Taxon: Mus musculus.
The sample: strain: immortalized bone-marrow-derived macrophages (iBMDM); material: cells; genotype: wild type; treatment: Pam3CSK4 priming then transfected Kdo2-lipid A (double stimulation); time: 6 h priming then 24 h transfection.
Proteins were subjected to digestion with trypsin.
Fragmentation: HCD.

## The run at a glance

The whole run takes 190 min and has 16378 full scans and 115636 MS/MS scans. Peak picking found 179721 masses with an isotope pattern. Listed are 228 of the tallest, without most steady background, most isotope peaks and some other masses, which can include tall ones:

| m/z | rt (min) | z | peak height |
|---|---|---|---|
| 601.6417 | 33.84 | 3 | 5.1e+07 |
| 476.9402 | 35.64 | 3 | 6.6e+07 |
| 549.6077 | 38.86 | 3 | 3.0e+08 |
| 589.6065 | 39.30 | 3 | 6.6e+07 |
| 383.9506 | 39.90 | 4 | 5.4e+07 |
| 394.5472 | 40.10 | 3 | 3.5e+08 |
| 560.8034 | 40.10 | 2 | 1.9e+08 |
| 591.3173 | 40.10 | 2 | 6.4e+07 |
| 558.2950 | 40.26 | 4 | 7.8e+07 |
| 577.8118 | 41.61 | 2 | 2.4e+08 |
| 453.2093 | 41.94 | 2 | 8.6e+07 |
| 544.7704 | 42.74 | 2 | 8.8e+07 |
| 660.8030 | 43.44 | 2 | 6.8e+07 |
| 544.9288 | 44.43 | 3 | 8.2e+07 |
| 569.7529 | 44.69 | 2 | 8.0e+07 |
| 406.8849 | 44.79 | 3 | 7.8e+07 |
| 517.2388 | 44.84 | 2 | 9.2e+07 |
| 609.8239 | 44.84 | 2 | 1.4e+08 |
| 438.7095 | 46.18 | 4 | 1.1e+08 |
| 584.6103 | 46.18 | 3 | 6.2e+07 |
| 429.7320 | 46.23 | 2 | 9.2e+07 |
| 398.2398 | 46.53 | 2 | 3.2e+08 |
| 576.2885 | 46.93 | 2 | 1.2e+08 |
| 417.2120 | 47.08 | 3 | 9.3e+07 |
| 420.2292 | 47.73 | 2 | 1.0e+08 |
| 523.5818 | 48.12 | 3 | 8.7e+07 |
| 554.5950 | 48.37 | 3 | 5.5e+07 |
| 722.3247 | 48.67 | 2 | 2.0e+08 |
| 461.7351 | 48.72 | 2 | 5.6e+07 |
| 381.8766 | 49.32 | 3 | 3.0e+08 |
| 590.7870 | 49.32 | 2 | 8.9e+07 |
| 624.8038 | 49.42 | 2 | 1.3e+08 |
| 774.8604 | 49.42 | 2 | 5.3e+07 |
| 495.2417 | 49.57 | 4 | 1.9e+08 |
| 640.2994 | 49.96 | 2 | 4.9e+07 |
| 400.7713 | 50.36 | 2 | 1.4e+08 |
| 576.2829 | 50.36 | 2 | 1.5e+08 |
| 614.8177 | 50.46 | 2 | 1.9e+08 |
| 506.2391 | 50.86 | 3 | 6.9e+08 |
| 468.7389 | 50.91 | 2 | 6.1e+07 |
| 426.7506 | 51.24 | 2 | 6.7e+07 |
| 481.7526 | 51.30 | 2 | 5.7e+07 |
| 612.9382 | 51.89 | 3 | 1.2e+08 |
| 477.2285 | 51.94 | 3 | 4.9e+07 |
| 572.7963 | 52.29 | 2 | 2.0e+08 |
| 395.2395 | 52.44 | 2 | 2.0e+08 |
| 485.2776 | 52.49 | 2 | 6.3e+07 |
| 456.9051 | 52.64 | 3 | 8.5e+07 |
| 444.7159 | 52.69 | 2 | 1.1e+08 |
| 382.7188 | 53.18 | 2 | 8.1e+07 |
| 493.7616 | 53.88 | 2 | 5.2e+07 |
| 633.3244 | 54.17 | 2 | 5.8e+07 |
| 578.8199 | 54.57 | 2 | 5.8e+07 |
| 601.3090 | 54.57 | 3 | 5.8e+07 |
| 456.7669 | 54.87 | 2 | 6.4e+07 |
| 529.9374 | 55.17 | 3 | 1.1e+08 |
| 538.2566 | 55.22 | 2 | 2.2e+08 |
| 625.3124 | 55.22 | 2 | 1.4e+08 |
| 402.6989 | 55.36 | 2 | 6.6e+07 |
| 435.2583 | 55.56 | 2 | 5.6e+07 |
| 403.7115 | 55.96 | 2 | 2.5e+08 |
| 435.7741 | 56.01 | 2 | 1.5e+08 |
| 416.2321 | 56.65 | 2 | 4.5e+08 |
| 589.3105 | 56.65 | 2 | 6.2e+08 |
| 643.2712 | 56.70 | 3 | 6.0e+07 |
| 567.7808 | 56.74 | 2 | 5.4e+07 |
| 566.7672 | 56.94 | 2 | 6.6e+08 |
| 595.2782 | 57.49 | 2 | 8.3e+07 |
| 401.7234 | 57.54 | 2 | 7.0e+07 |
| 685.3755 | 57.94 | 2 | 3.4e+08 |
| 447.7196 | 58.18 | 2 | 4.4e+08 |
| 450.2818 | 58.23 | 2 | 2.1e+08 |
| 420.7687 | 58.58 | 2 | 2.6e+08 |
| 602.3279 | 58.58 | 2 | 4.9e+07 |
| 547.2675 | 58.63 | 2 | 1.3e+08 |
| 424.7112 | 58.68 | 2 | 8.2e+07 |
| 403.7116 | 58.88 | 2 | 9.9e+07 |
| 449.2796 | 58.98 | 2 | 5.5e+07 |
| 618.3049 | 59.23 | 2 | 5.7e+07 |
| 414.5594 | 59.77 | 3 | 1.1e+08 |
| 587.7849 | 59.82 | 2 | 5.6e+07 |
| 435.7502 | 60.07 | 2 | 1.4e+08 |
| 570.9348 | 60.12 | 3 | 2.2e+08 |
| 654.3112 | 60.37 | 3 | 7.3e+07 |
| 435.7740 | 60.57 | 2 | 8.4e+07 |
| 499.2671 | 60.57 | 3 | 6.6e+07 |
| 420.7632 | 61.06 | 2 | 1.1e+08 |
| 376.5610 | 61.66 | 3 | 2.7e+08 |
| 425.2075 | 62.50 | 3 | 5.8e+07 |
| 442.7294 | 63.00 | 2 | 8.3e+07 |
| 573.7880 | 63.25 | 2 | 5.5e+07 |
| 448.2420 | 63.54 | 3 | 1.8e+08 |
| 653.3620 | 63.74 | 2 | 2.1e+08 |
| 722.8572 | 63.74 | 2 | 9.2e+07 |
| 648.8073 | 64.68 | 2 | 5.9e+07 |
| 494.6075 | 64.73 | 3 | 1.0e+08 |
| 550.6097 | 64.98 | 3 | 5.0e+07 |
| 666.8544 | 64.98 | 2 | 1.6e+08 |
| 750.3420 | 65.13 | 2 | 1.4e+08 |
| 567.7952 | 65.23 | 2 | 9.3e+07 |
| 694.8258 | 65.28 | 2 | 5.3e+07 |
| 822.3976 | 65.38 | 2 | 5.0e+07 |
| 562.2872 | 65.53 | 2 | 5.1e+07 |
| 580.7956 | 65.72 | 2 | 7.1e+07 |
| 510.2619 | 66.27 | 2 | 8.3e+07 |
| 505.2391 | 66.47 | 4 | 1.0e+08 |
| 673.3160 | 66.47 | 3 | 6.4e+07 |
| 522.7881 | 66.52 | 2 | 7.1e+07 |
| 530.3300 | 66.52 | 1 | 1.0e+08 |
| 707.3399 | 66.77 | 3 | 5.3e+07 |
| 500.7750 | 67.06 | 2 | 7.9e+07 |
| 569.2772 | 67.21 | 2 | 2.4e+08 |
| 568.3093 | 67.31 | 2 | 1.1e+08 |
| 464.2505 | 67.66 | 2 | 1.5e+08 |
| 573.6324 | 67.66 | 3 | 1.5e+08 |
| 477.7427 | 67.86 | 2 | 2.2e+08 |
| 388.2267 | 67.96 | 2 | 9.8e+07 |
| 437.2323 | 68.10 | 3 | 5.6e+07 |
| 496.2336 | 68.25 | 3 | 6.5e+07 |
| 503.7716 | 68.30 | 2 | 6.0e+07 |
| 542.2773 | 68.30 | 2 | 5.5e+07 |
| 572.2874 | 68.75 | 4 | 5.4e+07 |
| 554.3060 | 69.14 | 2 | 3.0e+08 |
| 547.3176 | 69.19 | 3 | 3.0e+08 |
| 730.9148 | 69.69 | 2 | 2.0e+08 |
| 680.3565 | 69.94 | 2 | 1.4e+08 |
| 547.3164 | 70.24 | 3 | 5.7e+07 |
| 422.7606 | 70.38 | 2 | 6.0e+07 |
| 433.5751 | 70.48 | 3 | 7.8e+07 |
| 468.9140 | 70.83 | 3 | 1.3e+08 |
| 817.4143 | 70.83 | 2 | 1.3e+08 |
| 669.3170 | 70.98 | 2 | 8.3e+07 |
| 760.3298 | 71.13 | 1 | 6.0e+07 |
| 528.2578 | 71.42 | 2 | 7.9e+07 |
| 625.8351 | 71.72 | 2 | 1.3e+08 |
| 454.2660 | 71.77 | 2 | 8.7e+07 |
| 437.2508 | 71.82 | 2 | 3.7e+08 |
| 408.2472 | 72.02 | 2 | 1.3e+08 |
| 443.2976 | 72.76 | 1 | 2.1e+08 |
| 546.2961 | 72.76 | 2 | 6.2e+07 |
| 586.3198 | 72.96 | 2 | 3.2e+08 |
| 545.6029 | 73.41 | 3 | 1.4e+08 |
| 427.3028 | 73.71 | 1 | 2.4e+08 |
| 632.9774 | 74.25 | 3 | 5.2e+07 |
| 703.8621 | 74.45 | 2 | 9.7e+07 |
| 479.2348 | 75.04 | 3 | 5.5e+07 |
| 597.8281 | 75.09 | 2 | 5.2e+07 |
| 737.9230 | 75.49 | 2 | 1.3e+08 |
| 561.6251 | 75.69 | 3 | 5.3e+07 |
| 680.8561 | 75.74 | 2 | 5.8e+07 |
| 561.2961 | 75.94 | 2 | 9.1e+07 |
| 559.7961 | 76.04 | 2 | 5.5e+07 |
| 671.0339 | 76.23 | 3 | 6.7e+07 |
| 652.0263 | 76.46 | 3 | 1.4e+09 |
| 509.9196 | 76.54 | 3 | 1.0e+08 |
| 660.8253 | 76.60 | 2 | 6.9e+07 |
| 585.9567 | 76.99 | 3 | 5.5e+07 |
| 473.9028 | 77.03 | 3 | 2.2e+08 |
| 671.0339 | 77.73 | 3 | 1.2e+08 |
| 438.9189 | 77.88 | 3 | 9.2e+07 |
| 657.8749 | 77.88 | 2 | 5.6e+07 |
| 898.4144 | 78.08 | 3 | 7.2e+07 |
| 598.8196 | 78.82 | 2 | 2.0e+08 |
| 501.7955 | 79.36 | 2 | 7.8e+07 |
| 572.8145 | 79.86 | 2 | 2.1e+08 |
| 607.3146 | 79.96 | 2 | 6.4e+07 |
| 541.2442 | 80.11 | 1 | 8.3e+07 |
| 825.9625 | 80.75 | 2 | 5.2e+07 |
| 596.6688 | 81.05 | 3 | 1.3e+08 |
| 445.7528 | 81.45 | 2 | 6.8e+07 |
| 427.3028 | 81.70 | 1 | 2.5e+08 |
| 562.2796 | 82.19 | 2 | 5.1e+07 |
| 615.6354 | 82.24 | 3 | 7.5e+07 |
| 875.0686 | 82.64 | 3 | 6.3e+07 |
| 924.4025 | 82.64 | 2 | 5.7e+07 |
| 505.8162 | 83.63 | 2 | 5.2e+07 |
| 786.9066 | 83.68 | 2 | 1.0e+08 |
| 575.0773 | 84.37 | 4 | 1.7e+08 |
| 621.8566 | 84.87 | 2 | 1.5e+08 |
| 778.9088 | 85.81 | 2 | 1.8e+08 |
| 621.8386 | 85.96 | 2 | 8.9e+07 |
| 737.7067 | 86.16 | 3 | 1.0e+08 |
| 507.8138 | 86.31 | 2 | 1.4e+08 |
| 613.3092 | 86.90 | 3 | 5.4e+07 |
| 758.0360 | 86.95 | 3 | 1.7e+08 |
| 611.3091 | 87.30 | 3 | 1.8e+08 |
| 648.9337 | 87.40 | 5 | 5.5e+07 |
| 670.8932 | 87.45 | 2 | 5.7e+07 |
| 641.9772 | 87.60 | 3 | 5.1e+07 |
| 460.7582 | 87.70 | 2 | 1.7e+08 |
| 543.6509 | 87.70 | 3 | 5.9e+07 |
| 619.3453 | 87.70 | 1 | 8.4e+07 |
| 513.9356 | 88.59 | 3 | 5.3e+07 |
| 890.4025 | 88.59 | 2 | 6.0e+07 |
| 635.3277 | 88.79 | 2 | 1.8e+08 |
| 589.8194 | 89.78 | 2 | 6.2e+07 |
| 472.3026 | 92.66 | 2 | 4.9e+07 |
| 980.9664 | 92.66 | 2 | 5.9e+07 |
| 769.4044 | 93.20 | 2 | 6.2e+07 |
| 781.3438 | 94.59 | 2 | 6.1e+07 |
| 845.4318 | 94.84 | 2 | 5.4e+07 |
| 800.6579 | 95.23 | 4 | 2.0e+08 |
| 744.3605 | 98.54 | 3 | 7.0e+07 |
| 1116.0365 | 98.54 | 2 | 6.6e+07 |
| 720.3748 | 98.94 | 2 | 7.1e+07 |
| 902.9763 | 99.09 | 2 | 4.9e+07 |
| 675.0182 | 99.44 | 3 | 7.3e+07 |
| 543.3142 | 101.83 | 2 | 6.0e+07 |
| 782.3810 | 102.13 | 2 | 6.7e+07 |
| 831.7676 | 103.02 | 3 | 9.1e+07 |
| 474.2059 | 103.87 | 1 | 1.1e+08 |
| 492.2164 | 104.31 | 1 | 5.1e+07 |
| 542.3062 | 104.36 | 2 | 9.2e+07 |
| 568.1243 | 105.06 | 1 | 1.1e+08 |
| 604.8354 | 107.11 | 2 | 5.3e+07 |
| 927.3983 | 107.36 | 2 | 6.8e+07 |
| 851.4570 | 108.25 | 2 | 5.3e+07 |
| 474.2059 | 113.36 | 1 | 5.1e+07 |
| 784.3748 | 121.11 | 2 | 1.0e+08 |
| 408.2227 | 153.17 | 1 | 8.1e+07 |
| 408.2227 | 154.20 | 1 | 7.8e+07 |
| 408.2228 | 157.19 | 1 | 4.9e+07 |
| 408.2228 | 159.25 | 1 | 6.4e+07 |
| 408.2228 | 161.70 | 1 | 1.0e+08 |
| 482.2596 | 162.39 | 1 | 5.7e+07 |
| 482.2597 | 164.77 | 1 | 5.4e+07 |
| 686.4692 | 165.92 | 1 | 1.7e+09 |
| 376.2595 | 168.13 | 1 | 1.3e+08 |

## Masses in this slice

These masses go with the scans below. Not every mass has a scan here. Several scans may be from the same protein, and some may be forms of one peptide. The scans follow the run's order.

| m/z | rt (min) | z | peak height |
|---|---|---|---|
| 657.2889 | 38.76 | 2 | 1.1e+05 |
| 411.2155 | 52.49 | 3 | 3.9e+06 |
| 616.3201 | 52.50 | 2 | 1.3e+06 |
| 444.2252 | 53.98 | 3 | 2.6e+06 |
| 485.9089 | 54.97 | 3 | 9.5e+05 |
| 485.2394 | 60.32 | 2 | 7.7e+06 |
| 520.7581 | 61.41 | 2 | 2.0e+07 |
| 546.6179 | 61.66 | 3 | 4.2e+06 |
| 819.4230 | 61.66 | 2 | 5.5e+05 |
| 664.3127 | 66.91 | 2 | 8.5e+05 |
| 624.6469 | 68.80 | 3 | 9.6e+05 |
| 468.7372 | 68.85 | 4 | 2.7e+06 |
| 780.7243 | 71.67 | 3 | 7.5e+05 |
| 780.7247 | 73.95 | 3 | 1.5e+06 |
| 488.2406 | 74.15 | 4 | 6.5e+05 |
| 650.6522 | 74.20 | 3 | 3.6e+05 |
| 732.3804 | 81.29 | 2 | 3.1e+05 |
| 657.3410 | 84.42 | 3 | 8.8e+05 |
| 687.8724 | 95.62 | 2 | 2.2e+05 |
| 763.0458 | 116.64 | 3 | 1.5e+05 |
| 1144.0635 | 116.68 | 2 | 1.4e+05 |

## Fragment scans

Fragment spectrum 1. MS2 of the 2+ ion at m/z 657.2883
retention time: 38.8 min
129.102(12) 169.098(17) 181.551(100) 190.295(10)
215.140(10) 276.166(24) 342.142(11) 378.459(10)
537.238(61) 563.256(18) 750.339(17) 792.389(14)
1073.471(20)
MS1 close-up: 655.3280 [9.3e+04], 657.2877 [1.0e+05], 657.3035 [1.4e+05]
What each peak is: y4 537.238 | b2 276.166 | b5 563.256 | y1-H2O 129.102
Best candidate: KFDDGDVTEC(cam)K
Reliability: 65%
Close rivals: none
Protein: Ubiquitin carboxyl-terminal hydrolase 9X (Usp9x, P70398) (or a close relative), if the peptide is right

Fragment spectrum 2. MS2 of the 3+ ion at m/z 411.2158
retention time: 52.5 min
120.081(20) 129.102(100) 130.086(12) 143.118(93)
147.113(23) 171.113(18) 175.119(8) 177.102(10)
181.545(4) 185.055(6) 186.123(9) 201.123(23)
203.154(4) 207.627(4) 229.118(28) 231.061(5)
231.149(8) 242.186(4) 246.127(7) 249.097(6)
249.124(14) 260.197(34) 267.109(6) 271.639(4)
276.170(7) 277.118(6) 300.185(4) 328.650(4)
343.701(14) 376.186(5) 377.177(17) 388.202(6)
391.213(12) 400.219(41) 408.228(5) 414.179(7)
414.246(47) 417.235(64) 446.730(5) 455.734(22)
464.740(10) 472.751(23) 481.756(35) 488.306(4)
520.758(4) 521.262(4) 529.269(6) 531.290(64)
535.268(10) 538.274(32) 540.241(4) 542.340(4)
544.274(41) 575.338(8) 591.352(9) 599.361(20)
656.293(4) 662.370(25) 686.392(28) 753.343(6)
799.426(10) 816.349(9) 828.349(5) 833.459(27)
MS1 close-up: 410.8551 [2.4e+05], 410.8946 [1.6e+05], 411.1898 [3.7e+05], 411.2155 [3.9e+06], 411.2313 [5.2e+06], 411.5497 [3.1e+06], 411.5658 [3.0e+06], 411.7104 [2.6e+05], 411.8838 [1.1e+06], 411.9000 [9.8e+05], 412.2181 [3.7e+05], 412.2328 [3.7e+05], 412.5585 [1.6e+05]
What each peak is: y1 147.113 | y2 260.197 | y4 488.306 | y5 575.338 | y6 662.370 | y7 799.426 | y7^2+ 400.219 | y8^2+ 464.740 | y9^2+ 538.274 | y1-NH3 130.086 | y2-H2O 242.186 | y7-H2O^2+ 391.213 | y8-H2O^2+ 455.734 | y9-H2O^2+ 529.269 | a1 129.102 | a2 276.170 | internal FEH 414.179 | imm. F 120.081
Best candidate: (cam)-VFEHSSVELK
Reliability: 85%
Close rivals: none
Protein: S-formylglutathione hydrolase (Esd, Q9R0P3)

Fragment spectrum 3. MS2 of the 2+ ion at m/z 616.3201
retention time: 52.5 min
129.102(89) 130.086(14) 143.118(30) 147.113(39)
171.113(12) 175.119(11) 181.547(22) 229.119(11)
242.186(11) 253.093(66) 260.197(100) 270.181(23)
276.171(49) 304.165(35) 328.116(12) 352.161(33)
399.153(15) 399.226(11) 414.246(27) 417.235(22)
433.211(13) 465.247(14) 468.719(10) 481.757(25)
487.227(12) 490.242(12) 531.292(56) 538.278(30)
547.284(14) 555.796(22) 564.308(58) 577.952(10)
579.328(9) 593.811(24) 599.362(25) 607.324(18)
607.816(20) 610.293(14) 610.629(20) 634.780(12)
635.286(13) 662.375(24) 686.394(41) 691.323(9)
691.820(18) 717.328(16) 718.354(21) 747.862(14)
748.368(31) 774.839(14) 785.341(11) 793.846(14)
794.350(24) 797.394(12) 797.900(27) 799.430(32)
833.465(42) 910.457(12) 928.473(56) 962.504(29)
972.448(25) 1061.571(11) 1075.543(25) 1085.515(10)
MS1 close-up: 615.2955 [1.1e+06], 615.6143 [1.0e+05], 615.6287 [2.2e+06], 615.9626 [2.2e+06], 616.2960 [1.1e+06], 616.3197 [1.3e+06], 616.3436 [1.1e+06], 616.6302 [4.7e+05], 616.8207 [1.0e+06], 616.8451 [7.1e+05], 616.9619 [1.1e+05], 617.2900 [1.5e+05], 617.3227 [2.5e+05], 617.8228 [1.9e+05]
Same neutral mass as scan 2, in a different charge state and at about the same time. The peaks in common include scan 2's y1, y2, y6, y7 and y9^2+.
What each peak is: y1 147.113 | y2 260.197 | y6 662.375 | y7 799.430 | y8 928.473 | y9 1075.543 | y9^2+ 538.278 | b2 304.165 | b3 433.211 | b8 972.448 | b9 1085.515 | y1-NH3 130.086 | y2-H2O 242.186 | y8-H2O 910.457 | a1 129.102 | a2 276.171 | precursor-H2O^2+ 607.324 | precursor-NH3^2+ 607.816
Best candidate: (cam)-VFEHSSVELK
Reliability: 85%
Close rivals: none
Protein: S-formylglutathione hydrolase (Esd, Q9R0P3)

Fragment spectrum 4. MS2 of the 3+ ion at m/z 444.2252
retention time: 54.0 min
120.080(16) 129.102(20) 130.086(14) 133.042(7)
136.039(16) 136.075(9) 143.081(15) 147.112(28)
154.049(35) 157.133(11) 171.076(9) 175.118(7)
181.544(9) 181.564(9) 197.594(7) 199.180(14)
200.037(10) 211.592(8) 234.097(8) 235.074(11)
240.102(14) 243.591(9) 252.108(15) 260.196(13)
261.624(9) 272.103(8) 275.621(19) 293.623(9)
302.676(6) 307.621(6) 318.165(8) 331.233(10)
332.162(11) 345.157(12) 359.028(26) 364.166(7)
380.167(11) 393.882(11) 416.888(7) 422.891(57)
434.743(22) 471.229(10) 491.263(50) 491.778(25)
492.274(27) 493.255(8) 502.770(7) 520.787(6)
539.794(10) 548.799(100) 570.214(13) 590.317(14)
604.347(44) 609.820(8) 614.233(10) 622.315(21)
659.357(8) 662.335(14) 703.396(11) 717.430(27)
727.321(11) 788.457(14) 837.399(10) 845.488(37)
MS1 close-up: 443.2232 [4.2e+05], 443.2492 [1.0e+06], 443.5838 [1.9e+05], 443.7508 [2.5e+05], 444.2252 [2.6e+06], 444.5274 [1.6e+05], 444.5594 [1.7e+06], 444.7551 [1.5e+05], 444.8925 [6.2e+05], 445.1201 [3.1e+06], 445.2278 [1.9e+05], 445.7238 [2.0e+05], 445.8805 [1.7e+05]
What each peak is: y1 147.112 | y2 260.196 | y3 331.233 | y4 491.263 | y5 604.347 | y5^2+ 302.676 | y6 717.430 | y8 845.488 | y9^2+ 491.778 | y11^2+ 548.799 | y12^2+ 622.315 | b2 235.074 | b5^2+ 243.591 | b6^2+ 272.103 | b7 614.233 | b7^2+ 307.621 | b8 727.321 | b8^2+ 364.166 | y1-H2O 129.102 | y1-NH3 130.086 | y12-CH4SO^2+ 590.317 | b2-CH4SO 171.076 | precursor-CH4SO^3+ 422.891 | internal GGH 252.108 | internal IC(cam)A 345.157 | imm. C(cam) 133.042
Best candidate: SM(ox)GGHGALIC(cam)ALK
Reliability: 99%
Close rivals: none
Protein: S-formylglutathione hydrolase (Esd, Q9R0P3)

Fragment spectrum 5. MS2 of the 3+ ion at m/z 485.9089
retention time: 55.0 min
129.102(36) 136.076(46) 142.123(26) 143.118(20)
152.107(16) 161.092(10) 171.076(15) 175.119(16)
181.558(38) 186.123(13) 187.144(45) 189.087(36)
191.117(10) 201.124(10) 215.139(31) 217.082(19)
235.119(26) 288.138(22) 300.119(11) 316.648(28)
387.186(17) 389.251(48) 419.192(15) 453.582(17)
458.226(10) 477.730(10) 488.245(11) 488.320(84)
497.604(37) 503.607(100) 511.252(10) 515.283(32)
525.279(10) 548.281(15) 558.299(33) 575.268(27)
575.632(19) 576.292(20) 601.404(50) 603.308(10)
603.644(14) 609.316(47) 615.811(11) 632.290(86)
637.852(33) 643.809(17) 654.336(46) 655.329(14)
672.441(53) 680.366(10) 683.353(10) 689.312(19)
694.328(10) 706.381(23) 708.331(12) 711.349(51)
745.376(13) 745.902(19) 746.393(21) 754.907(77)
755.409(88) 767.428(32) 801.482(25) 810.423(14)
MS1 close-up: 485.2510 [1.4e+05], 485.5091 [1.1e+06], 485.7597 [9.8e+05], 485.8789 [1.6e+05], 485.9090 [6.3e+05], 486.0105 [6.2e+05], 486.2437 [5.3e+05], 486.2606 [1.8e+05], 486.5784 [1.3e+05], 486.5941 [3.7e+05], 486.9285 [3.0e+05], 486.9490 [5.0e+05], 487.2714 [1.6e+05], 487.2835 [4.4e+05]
What each peak is: y5 575.268 | y5^2+ 288.138 | y6 632.290 | y6^2+ 316.648 | y7 745.376 | b5 548.281 | b6 711.349 | y1-H2O 129.102 | b6-NH3 694.328 | a6 683.353 | imm. Y 136.076
Best candidate: K(cam)AFSGYLGPDESK
Reliability: 35%
Close rivals: none
Protein: S-formylglutathione hydrolase (Esd, Q9R0P3), if the peptide is right

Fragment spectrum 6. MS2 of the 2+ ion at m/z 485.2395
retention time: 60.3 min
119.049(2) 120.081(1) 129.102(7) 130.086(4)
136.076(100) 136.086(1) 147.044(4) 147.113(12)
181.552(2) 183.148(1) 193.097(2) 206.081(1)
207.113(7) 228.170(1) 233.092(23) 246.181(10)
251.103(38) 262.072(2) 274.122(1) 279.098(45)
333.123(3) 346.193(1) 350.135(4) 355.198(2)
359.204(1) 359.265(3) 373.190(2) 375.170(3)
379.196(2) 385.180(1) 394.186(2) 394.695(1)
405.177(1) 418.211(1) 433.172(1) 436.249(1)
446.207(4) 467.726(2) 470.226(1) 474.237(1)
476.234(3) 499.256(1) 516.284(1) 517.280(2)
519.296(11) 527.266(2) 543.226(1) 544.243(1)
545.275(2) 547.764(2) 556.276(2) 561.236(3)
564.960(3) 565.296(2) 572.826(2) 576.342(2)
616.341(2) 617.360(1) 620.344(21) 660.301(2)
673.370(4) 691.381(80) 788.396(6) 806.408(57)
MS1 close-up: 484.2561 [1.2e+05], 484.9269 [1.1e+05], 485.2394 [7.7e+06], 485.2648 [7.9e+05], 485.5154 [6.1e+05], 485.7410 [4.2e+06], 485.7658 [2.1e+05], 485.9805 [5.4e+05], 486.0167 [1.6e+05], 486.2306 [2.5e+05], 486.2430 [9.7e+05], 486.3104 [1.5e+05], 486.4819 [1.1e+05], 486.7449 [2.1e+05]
What each peak is: y1 147.113 | y2 246.181 | y3 359.265 | y4 519.296 | y5 620.344 | y6 691.381 | y6^2+ 346.193 | y7 806.408 | b2 279.098 | b3 350.135 | y1-H2O 129.102 | y1-NH3 130.086 | y2-H2O 228.170 | y6-H2O 673.370 | y7-H2O 788.396 | b4-H2O 433.172 | a2 251.103 | precursor-H2O^2+ 476.234 | internal C(cam)L 274.122 | internal ATC(cam) 333.123 | internal C(cam)LV 373.190 | internal TC(cam)L 375.170 | internal ATC(cam)L 446.207 | internal TC(cam)LV 474.237 | imm. Y 136.076
Best candidate: YDATC(cam)LVK
Reliability: 99%
Close rivals: none
Protein: S-formylglutathione hydrolase (Esd, Q9R0P3)

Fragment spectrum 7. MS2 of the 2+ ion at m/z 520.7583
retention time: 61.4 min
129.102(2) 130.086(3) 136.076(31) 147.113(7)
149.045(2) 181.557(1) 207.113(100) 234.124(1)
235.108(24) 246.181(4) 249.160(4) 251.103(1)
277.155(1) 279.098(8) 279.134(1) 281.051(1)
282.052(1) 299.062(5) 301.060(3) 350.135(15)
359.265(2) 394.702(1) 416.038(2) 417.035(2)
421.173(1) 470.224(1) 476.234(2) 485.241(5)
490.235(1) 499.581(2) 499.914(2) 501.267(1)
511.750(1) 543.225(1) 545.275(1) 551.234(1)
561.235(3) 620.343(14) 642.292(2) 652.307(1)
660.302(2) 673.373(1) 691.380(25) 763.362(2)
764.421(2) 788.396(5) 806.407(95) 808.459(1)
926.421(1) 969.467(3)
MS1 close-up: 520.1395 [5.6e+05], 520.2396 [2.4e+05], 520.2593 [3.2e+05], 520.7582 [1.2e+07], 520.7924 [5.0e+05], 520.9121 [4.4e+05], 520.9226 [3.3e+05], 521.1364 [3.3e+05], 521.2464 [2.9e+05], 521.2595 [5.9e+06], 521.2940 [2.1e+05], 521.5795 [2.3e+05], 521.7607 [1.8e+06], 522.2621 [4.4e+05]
Relative to scan 6, this peptide measures about 71.04 Da heavier. Shared peaks include that scan's y1, y2, y3, y5, y6 and y7. Shifted by that mass: scan 6's b2 to 350.135 (b3 here), b3 to 421.173 (b4 here).
What each peak is: y1 147.113 | y2 246.181 | y3 359.265 | y5 620.343 | y6 691.380 | y7 806.407 | y8 969.467 | y8^2+ 485.241 | b2 235.108 | b3 350.135 | b4 421.173 | y1-H2O 129.102 | y1-NH3 130.086 | y6-H2O 673.373 | y7-H2O 788.396 | y7-H2O^2+ 394.702 | y8-H2O^2+ 476.234 | a2 207.113 | precursor-H2O^2+ 511.750 | internal YD-CO 251.103 | internal YD 279.098 | imm. Y 136.076
Best candidate: AYDATC(cam)LVK
Reliability: 99%
Close rivals: none
Protein: S-formylglutathione hydrolase (Esd, Q9R0P3)

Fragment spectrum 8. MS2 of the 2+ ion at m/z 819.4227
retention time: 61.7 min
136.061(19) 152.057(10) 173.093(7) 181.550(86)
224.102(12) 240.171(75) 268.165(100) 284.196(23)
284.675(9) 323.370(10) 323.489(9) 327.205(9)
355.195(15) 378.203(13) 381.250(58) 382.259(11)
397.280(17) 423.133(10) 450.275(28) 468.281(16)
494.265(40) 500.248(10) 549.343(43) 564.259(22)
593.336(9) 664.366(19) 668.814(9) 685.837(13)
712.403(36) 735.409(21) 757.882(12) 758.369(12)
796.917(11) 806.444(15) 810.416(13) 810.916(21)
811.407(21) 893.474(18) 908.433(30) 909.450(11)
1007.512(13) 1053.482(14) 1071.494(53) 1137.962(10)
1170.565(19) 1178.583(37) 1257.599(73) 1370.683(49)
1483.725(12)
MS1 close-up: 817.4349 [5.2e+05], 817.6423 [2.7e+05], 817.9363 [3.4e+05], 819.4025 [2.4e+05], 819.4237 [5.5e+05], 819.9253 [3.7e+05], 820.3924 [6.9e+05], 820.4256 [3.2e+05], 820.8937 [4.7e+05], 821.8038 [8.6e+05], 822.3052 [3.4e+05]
What each peak is: y10 1170.565 | y11 1257.599 | y12 1370.683 | y12^2+ 685.837 | b3 268.165 | b4 381.250 | b5 468.281 | b5-H2O 450.275 | a3 240.171 | precursor-H2O^2+ 810.416 | precursor-NH3^2+ 810.916
Best candidate: AVPLSSHDDLDDILK
Reliability: 60%
Close rivals: none
Protein: A-kinase anchor protein 9 (Akap9, Q70FJ1), if the peptide is right

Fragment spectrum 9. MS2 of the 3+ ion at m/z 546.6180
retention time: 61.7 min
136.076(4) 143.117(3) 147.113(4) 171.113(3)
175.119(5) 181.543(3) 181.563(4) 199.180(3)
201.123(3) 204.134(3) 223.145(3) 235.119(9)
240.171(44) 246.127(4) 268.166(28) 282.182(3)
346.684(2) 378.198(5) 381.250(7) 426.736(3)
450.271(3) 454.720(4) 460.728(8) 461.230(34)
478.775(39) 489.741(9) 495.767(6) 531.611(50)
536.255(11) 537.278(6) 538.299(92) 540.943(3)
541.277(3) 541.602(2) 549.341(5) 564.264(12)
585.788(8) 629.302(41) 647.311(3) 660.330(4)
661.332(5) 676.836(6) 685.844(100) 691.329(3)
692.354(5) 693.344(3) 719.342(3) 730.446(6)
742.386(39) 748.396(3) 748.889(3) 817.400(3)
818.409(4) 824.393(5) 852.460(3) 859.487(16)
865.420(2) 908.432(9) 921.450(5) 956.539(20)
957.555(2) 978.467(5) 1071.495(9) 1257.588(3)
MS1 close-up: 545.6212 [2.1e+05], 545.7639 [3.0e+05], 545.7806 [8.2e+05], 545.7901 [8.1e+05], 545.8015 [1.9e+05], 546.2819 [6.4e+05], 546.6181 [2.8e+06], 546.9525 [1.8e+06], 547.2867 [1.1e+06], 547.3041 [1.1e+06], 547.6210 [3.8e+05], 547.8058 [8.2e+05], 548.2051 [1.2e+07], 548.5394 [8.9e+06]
What each peak is: y1 147.113 | y10^2+ 585.788 | y11 1257.588 | y11^2+ 629.302 | y12^2+ 685.844 | b2 171.113 | b3 268.166 | b4 381.250 | y12-H2O^2+ 676.836 | b5-H2O 450.271 | a2 143.117 | a3 240.171 | precursor-NH3^3+ 540.943 | precursor-NH3^3+ M+1 541.277
Best candidate: AVPLSSHDDLDDILK
Reliability: 90%
Close rivals: none
Protein: A-kinase anchor protein 9 (Akap9, Q70FJ1)

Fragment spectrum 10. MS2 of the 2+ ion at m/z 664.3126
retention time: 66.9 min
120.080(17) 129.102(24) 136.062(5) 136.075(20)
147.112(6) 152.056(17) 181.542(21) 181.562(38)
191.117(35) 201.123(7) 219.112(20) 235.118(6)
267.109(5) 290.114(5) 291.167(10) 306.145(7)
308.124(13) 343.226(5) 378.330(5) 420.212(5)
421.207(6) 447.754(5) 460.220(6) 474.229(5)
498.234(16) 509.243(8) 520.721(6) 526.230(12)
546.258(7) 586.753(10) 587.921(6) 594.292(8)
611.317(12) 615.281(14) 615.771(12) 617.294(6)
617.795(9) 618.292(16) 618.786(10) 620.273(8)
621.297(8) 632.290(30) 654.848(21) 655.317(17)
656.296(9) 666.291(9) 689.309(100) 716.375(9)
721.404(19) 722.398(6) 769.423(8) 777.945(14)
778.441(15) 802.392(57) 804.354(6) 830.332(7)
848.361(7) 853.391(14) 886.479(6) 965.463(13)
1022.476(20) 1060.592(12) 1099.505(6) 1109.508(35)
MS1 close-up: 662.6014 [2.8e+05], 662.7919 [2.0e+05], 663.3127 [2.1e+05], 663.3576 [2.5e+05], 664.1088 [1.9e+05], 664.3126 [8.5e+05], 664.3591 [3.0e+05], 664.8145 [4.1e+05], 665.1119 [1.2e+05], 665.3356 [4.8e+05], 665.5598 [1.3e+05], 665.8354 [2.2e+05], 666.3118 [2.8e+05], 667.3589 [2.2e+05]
What each peak is: y1 147.112 | y3 420.212 | y5 632.290 | y6 689.309 | y7 802.392 | y8 965.463 | y9 1022.476 | y10 1109.508 | b2 219.112 | b3 306.145 | b5 526.230 | y1-H2O 129.102 | y8-H2O^2+ 474.229 | y10-H2O^2+ 546.258 | y11-NH3^2+ 620.273 | b6-H2O 621.297 | a2 191.117 | a5 498.234 | internal SGY-H2O 290.114 | internal SGY 308.124 | internal SGYL 421.207 | imm. F 120.080 | imm. Y 136.075
Best candidate: AFSGYLGPDE(cam)SK
Reliability: 50%
Close rivals: none
Protein: S-formylglutathione hydrolase (Esd, Q9R0P3), if the peptide is right

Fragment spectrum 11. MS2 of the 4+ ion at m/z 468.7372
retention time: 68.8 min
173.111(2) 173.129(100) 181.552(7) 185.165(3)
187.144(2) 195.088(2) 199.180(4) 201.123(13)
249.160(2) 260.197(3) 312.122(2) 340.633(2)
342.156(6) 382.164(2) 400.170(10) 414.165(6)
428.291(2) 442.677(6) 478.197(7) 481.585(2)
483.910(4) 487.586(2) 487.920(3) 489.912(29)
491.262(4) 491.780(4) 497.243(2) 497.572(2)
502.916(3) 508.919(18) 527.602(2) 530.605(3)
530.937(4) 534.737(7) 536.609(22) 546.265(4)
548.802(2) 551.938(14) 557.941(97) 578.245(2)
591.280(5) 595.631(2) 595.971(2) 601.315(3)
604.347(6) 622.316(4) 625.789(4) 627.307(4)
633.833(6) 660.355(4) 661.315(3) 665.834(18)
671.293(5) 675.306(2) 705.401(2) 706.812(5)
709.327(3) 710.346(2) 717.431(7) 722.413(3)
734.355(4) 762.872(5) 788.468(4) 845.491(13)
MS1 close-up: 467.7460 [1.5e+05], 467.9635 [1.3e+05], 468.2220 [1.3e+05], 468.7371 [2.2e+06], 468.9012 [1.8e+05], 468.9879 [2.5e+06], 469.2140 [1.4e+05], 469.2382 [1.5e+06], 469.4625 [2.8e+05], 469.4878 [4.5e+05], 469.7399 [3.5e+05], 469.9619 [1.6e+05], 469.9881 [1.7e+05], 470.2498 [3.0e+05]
Against scan 4, this peptide measures about 541.27 Da heavier. Recurring here: that scan's y2, y4, y5, y6, y8, y9^2+, y11^2+ and y12^2+. Moved by the same mass, divided by the ion's charge: that scan's b7^2+ to 578.245 (b12^2+ here).
What each peak is: y2 260.197 | y4 491.262 | y5 604.347 | y6 717.431 | y7 788.468 | y8 845.491 | y9^2+ 491.780 | y11^2+ 548.802 | y12^2+ 622.316 | y13^2+ 665.834 | y14^2+ 734.355 | y14^3+ 489.912 | y15^2+ 762.872 | y15^3+ 508.919 | y16^3+ 557.941 | y17^3+ 595.631 | b2 201.123 | b12^2+ 578.245 | y13-CH4SO^2+ 633.833 | b13-H2O^2+ 625.789 | a2 173.129 | internal GH 195.088 | internal FGH 342.156 | y17^3+ M+1 595.971
Best candidate: SIFGHSM(ox)GGHGALIC(cam)ALK
Reliability: 99%
Close rivals: none
Protein: S-formylglutathione hydrolase (Esd, Q9R0P3)

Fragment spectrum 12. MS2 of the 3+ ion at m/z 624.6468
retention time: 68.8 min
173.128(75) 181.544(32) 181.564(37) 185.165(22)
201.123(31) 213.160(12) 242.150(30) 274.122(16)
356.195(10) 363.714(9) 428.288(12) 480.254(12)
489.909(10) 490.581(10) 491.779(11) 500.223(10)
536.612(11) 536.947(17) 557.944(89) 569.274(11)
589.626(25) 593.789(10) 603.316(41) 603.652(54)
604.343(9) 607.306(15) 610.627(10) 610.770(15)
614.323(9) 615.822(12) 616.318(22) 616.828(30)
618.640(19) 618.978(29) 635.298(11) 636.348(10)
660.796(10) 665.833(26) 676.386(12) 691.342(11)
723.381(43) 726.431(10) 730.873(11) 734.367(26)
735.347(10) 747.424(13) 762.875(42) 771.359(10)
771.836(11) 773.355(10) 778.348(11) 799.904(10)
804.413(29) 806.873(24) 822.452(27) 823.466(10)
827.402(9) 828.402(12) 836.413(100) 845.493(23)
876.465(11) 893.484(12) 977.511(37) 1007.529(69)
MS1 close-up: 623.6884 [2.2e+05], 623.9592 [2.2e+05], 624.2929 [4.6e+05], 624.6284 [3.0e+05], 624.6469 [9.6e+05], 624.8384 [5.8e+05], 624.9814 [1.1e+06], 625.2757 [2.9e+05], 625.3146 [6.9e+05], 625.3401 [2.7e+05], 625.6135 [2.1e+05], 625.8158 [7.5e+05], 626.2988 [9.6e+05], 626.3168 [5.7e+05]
The same neutral mass as scan 11, in a different charge state and at about the same time. Shared peaks include that scan's b2, y5, y8, y9^2+, y13^2+, y14^2+, y15^2+ and y16^3+.
What each peak is: y5 604.343 | y8 845.493 | y9^2+ 491.779 | y13^2+ 665.833 | y14^2+ 734.367 | y15^2+ 762.875 | y16^2+ 836.413 | y16^3+ 557.944 | b2 201.123 | b14^2+ 691.342 | b15^2+ 771.359 | b16^2+ 806.873 | y15-CH4SO^2+ 730.873 | y16-CH4SO^2+ 804.413 | y16-H2O^2+ 827.402 | a2 173.128 | precursor-CH4SO^3+ 603.316 | precursor-H2O^3+ 618.640 | precursor-NH3^3+ 618.978 | internal GAL 242.150 | precursor-CH4SO^3+ M+1 603.652
Best candidate: SIFGHSM(ox)GGHGALIC(cam)ALK
Reliability: 98%
Close rivals: none
Protein: S-formylglutathione hydrolase (Esd, Q9R0P3)

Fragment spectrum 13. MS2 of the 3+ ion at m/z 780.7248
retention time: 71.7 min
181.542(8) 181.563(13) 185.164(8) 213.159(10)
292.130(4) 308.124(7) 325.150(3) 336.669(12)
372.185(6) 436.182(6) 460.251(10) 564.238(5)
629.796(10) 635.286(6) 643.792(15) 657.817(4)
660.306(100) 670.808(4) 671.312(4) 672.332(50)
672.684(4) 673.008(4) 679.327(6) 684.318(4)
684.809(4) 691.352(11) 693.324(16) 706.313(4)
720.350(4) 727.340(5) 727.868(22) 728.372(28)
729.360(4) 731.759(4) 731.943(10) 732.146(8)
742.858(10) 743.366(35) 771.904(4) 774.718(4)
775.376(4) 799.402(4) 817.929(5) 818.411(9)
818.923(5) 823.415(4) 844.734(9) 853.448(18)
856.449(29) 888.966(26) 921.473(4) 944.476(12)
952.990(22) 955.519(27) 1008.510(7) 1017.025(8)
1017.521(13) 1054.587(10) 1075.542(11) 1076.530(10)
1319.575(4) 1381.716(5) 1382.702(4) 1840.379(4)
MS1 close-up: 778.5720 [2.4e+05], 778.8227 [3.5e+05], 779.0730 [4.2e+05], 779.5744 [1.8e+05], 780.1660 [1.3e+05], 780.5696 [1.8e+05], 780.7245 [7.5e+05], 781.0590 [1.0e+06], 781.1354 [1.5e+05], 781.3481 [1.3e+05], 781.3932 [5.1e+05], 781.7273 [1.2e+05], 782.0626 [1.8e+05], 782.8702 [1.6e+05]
What each peak is: y4 460.251 | y6 672.332 | y6^2+ 336.669 | y7 743.366 | y7^2+ 372.185 | y8 856.449 | y9 955.519 | y10 1054.587 | y15^2+ 817.929 | y16^2+ 853.448 | y17^2+ 888.966 | y18^2+ 952.990 | y19^2+ 1017.025 | b3 308.124 | b4 436.182 | b5 564.238 | b7 706.313 | b12^2+ 643.792 | b13^2+ 693.324 | b14^2+ 742.858 | b15^2+ 799.402 | y18-NH3^2+ 944.476 | y19-NH3^2+ 1008.510 | b13-H2O^2+ 684.318 | b13-NH3^2+ 684.809 | precursor-H2O^3+ 774.718 | internal LV-CO 185.164 | internal LV 213.159 | internal YQ 292.130 | y19^2+ M+1 1017.521
Best candidate: SGYQQAASEH(cam)GLVVIAPDTSPR
Reliability: 50%
Close rivals: SGYQQAASE(cam)HGLVVIAPDTSPR (25%)
The doubt is over which residue is modified.
Protein: S-formylglutathione hydrolase (Esd, Q9R0P3), if the peptide is right

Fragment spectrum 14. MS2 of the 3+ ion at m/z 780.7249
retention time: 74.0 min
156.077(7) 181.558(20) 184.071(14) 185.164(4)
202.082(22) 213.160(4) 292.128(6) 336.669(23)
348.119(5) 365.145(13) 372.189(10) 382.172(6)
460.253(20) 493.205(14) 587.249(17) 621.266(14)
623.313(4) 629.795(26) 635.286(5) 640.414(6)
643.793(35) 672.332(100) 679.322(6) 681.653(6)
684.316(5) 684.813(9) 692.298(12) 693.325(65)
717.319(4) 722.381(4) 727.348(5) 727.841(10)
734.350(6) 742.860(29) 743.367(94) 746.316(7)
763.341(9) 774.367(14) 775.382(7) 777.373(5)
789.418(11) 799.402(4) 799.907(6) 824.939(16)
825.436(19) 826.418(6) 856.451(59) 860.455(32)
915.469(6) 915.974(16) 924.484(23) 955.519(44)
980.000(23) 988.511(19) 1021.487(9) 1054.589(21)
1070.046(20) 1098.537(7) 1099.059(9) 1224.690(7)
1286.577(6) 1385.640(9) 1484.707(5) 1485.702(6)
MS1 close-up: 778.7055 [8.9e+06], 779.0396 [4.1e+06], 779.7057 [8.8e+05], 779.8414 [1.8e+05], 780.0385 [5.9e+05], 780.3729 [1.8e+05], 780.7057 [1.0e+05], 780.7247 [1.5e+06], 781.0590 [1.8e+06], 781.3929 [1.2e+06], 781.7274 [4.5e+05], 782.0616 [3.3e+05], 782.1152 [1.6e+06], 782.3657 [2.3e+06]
What each peak is: y4 460.253 | y6 672.332 | y6^2+ 336.669 | y7 743.367 | y7^2+ 372.189 | y8 856.451 | y9 955.519 | y10 1054.589 | y12 1224.690 | y15^2+ 789.418 | y16^2+ 824.939 | y17^2+ 860.455 | y18^2+ 924.484 | y19^2+ 988.511 | y20^2+ 1070.046 | b2 202.082 | b3 365.145 | b4 493.205 | b5 621.266 | b6 692.298 | b7 763.341 | b11^2+ 587.249 | b12 1286.577 | b12^2+ 643.793 | b13 1385.640 | b13^2+ 693.325 | b14 1484.707 | b14^2+ 742.860 | b15^2+ 799.402 | y18-NH3^2+ 915.974 | y19-NH3^2+ 980.000 | b2-H2O 184.071 | b7-NH3 746.316 | b13-H2O^2+ 684.316 | b13-NH3^2+ 684.813 | b14-NH3^2+ 734.350 | internal LV-CO 185.164 | internal LV 213.160 | internal YQ 292.128 | b15^2+ M+1 799.907 | y16^2+ M+1 825.436 | b14 M+1 1485.702
Best candidate: (cam)-SGYQQAASEHGLVVIAPDTSPR
Reliability: 65%
Close rivals: none
Protein: S-formylglutathione hydrolase (Esd, Q9R0P3), if the peptide is right

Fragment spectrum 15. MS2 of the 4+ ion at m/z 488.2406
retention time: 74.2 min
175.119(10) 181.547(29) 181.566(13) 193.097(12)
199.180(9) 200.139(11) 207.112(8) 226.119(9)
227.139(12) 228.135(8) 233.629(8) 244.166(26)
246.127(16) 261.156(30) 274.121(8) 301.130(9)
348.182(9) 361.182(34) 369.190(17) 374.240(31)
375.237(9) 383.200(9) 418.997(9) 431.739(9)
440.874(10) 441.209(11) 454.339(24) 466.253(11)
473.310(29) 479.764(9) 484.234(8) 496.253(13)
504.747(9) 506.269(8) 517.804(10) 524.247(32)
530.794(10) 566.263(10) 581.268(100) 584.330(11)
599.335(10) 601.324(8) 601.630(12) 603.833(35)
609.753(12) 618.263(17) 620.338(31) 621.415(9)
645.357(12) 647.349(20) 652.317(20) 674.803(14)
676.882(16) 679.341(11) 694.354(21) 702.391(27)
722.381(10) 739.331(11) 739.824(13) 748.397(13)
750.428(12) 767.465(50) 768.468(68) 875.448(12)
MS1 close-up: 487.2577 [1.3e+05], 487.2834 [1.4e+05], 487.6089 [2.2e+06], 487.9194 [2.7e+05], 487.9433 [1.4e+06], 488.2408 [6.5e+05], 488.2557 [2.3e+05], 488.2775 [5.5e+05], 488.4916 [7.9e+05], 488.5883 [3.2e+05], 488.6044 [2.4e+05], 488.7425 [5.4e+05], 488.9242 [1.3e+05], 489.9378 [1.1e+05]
What each peak is: y2 261.156 | y3 374.240 | y4 473.310 | y10^2+ 601.324 | y14^3+ 601.630 | b9^2+ 618.263 | b10^2+ 674.803 | b11^2+ 739.331 | b9-NH3^2+ 609.753
Best candidate: FYHDWNDKEIEVLNK
Reliability: 99%
Close rivals: none
Protein: Obg-like ATPase 1 (Ola1, Q9CZ30)
Likely co-fragmented peptide: KLVIPSELGYGER [z=3] - y1 175.119 | y3 361.182 | b4 454.339 | y4 524.247 | y5 581.268 | y6 694.354 | b7 767.465

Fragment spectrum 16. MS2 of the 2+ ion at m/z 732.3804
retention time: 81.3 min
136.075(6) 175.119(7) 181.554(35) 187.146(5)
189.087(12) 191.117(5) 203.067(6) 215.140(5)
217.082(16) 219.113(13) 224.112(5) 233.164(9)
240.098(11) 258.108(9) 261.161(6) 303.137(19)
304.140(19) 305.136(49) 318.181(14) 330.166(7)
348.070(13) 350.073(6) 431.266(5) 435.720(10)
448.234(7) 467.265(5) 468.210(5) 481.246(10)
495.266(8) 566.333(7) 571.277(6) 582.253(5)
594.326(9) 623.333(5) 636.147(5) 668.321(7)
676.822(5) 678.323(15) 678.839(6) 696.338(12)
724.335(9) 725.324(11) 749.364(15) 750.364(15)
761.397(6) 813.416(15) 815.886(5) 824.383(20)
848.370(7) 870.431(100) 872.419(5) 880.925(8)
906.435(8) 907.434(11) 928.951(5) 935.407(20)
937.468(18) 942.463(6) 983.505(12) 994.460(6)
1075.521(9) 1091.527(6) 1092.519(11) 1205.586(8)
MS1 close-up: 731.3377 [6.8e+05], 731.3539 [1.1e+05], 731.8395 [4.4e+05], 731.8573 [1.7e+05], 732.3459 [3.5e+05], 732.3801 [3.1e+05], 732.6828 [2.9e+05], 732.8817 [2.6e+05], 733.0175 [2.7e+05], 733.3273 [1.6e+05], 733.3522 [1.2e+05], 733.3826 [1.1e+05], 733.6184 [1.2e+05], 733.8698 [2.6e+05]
What each peak is: y8 870.431 | y8^2+ 435.720 | y9 983.505 | y11^2+ 623.333 | b2 219.113 | b3 318.181 | b4 481.246 | b5 594.326 | a2 191.117 | a5 566.333 | imm. Y 136.075
Best candidate: FAVYLPPQAE(cam)SGK
Reliability: 25%
Close rivals: FAVYLPPQAESGK(cam) (10%)
The doubt is over which residue is modified.
Protein: S-formylglutathione hydrolase (Esd, Q9R0P3), if the peptide is right

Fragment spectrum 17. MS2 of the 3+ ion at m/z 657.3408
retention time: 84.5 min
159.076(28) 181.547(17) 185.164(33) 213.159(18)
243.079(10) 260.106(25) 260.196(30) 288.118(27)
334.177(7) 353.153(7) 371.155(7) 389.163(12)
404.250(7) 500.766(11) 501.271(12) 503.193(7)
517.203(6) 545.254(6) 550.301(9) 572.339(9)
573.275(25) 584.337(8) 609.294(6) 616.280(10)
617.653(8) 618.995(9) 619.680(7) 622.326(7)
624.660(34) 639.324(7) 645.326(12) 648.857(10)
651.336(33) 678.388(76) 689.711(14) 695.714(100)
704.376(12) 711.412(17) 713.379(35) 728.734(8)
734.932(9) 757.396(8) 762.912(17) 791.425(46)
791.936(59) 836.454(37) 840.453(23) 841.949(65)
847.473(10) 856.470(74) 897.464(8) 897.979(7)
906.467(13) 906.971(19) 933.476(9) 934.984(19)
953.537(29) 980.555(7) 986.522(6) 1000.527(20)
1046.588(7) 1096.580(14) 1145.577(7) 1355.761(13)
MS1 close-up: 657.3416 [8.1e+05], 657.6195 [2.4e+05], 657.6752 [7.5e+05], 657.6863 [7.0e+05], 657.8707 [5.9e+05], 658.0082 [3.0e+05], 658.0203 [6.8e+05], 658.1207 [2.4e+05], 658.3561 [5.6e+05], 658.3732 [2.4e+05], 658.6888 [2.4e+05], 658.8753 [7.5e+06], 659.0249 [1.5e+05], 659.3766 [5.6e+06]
What each peak is: y4 404.250 | y7 711.412 | y8 840.453 | y9 953.537 | y11^2+ 584.337 | y12^2+ 648.857 | y13^2+ 713.379 | y14^2+ 762.912 | y15^2+ 791.425 | y16^2+ 841.949 | y17^2+ 906.467 | y18^2+ 934.984 | b2 159.076 | b3 288.118 | b4 389.163 | b6 545.254 | y13-H2O^2+ 704.376 | y17-H2O^2+ 897.464 | b4-H2O 371.155 | precursor-H2O^3+ 651.336 | y17^2+ M+1 906.971
Best candidate: TGETGVEETILEGHLGVTK
Reliability: 99%
Close rivals: none
Protein: Ubiquitin carboxyl-terminal hydrolase 9X (Usp9x, P70398)

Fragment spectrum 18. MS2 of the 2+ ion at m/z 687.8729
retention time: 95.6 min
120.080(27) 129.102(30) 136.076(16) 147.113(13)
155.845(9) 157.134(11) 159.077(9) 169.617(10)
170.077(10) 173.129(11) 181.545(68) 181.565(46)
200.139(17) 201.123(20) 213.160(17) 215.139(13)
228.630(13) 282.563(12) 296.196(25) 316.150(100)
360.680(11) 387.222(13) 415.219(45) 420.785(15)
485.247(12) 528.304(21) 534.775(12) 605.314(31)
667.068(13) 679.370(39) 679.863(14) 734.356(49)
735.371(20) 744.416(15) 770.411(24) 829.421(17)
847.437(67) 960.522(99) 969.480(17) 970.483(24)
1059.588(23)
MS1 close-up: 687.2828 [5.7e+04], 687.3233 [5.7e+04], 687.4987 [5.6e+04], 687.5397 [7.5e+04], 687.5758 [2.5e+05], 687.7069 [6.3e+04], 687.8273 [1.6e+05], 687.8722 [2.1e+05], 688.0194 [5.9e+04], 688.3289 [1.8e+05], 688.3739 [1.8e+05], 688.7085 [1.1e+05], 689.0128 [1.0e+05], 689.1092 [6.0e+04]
What each peak is: y1 147.113 | y5 605.314 | y6 734.356 | y7 847.437 | y8 960.522 | y9 1059.588 | b3 316.150 | b4 415.219 | b5 528.304 | y1-H2O 129.102 | y7-H2O 829.421 | a4 387.222 | internal LV 213.160
Best candidate: SDLVLLESEIEK
Reliability: 99%
Close rivals: none
Protein: Schlafen family member 2 (Slfn2, Q9Z0I6)

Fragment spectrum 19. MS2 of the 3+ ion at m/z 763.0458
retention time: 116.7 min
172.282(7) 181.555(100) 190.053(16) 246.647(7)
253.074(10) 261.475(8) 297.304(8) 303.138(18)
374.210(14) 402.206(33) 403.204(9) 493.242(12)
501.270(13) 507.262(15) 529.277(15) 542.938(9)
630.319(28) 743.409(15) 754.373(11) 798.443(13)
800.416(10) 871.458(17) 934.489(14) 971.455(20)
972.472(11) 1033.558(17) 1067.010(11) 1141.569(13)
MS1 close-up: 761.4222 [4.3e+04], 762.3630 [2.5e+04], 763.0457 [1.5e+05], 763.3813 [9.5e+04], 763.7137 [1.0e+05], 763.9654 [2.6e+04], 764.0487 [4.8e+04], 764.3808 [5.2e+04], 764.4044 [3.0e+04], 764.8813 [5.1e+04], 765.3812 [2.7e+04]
What each peak is: y6 630.319 | y7 743.409 | y8 871.458 | b1 190.053 | b2 303.138 | b3 402.206 | b4 501.270 | a3 374.210
Best candidate: (ac)-M(ox)LVVGSELQSDAQQLSAEAPR
Reliability: 90%
Close rivals: none
Protein: Thymidylate synthase (Tyms, P07607)

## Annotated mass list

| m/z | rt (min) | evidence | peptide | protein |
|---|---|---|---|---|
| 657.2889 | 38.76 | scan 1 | KFDDGDVTEC(cam)K (uncertain) | Usp9x (or a close relative), if the peptide is right |
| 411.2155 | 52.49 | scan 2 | (cam)-VFEHSSVELK | Esd |
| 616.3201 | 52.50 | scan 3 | (cam)-VFEHSSVELK | Esd |
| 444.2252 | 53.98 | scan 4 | SM(ox)GGHGALIC(cam)ALK | Esd |
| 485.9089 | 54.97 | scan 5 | K(cam)AFSGYLGPDESK (only a guess) | Esd, if the peptide is right |
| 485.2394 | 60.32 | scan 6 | YDATC(cam)LVK | Esd |
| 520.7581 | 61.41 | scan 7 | AYDATC(cam)LVK | Esd |
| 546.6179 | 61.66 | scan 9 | AVPLSSHDDLDDILK | Akap9 |
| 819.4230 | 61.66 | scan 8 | AVPLSSHDDLDDILK (uncertain) | Akap9, if the peptide is right |
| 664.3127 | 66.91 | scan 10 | AFSGYLGPDE(cam)SK (uncertain) | Esd, if the peptide is right |
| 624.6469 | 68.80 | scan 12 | SIFGHSM(ox)GGHGALIC(cam)ALK | Esd |
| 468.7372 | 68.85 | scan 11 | SIFGHSM(ox)GGHGALIC(cam)ALK | Esd |
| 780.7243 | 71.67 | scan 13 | SGYQQAASEH(cam)GLVVIAPDTSPR (only a guess) | Esd, if the peptide is right |
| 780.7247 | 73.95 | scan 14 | (cam)-SGYQQAASEHGLVVIAPDTSPR (uncertain) | Esd, if the peptide is right |
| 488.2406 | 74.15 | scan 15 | FYHDWNDKEIEVLNK | Ola1 |
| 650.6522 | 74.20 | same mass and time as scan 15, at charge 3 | FYHDWNDKEIEVLNK | Ola1 |
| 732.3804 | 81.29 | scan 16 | FAVYLPPQAE(cam)SGK (only a guess) | Esd, if the peptide is right |
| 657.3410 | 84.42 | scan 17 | TGETGVEETILEGHLGVTK | Usp9x |
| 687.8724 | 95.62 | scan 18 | SDLVLLESEIEK | Slfn2 |
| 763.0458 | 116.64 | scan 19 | (ac)-M(ox)LVVGSELQSDAQQLSAEAPR | Tyms |
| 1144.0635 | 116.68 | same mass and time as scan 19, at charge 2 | (ac)-M(ox)LVVGSELQSDAQQLSAEAPR | Tyms |

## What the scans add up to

- Scans 2, 3, 4, 6, 7, 11 and 12: 5 peptides of S-formylglutathione hydrolase (Esd, Q9R0P3). These scans cover residues 18-27, 144-161 and 201-209 of its 282 residues. Scans 5, 10, 13, 14 and 16 may belong here too.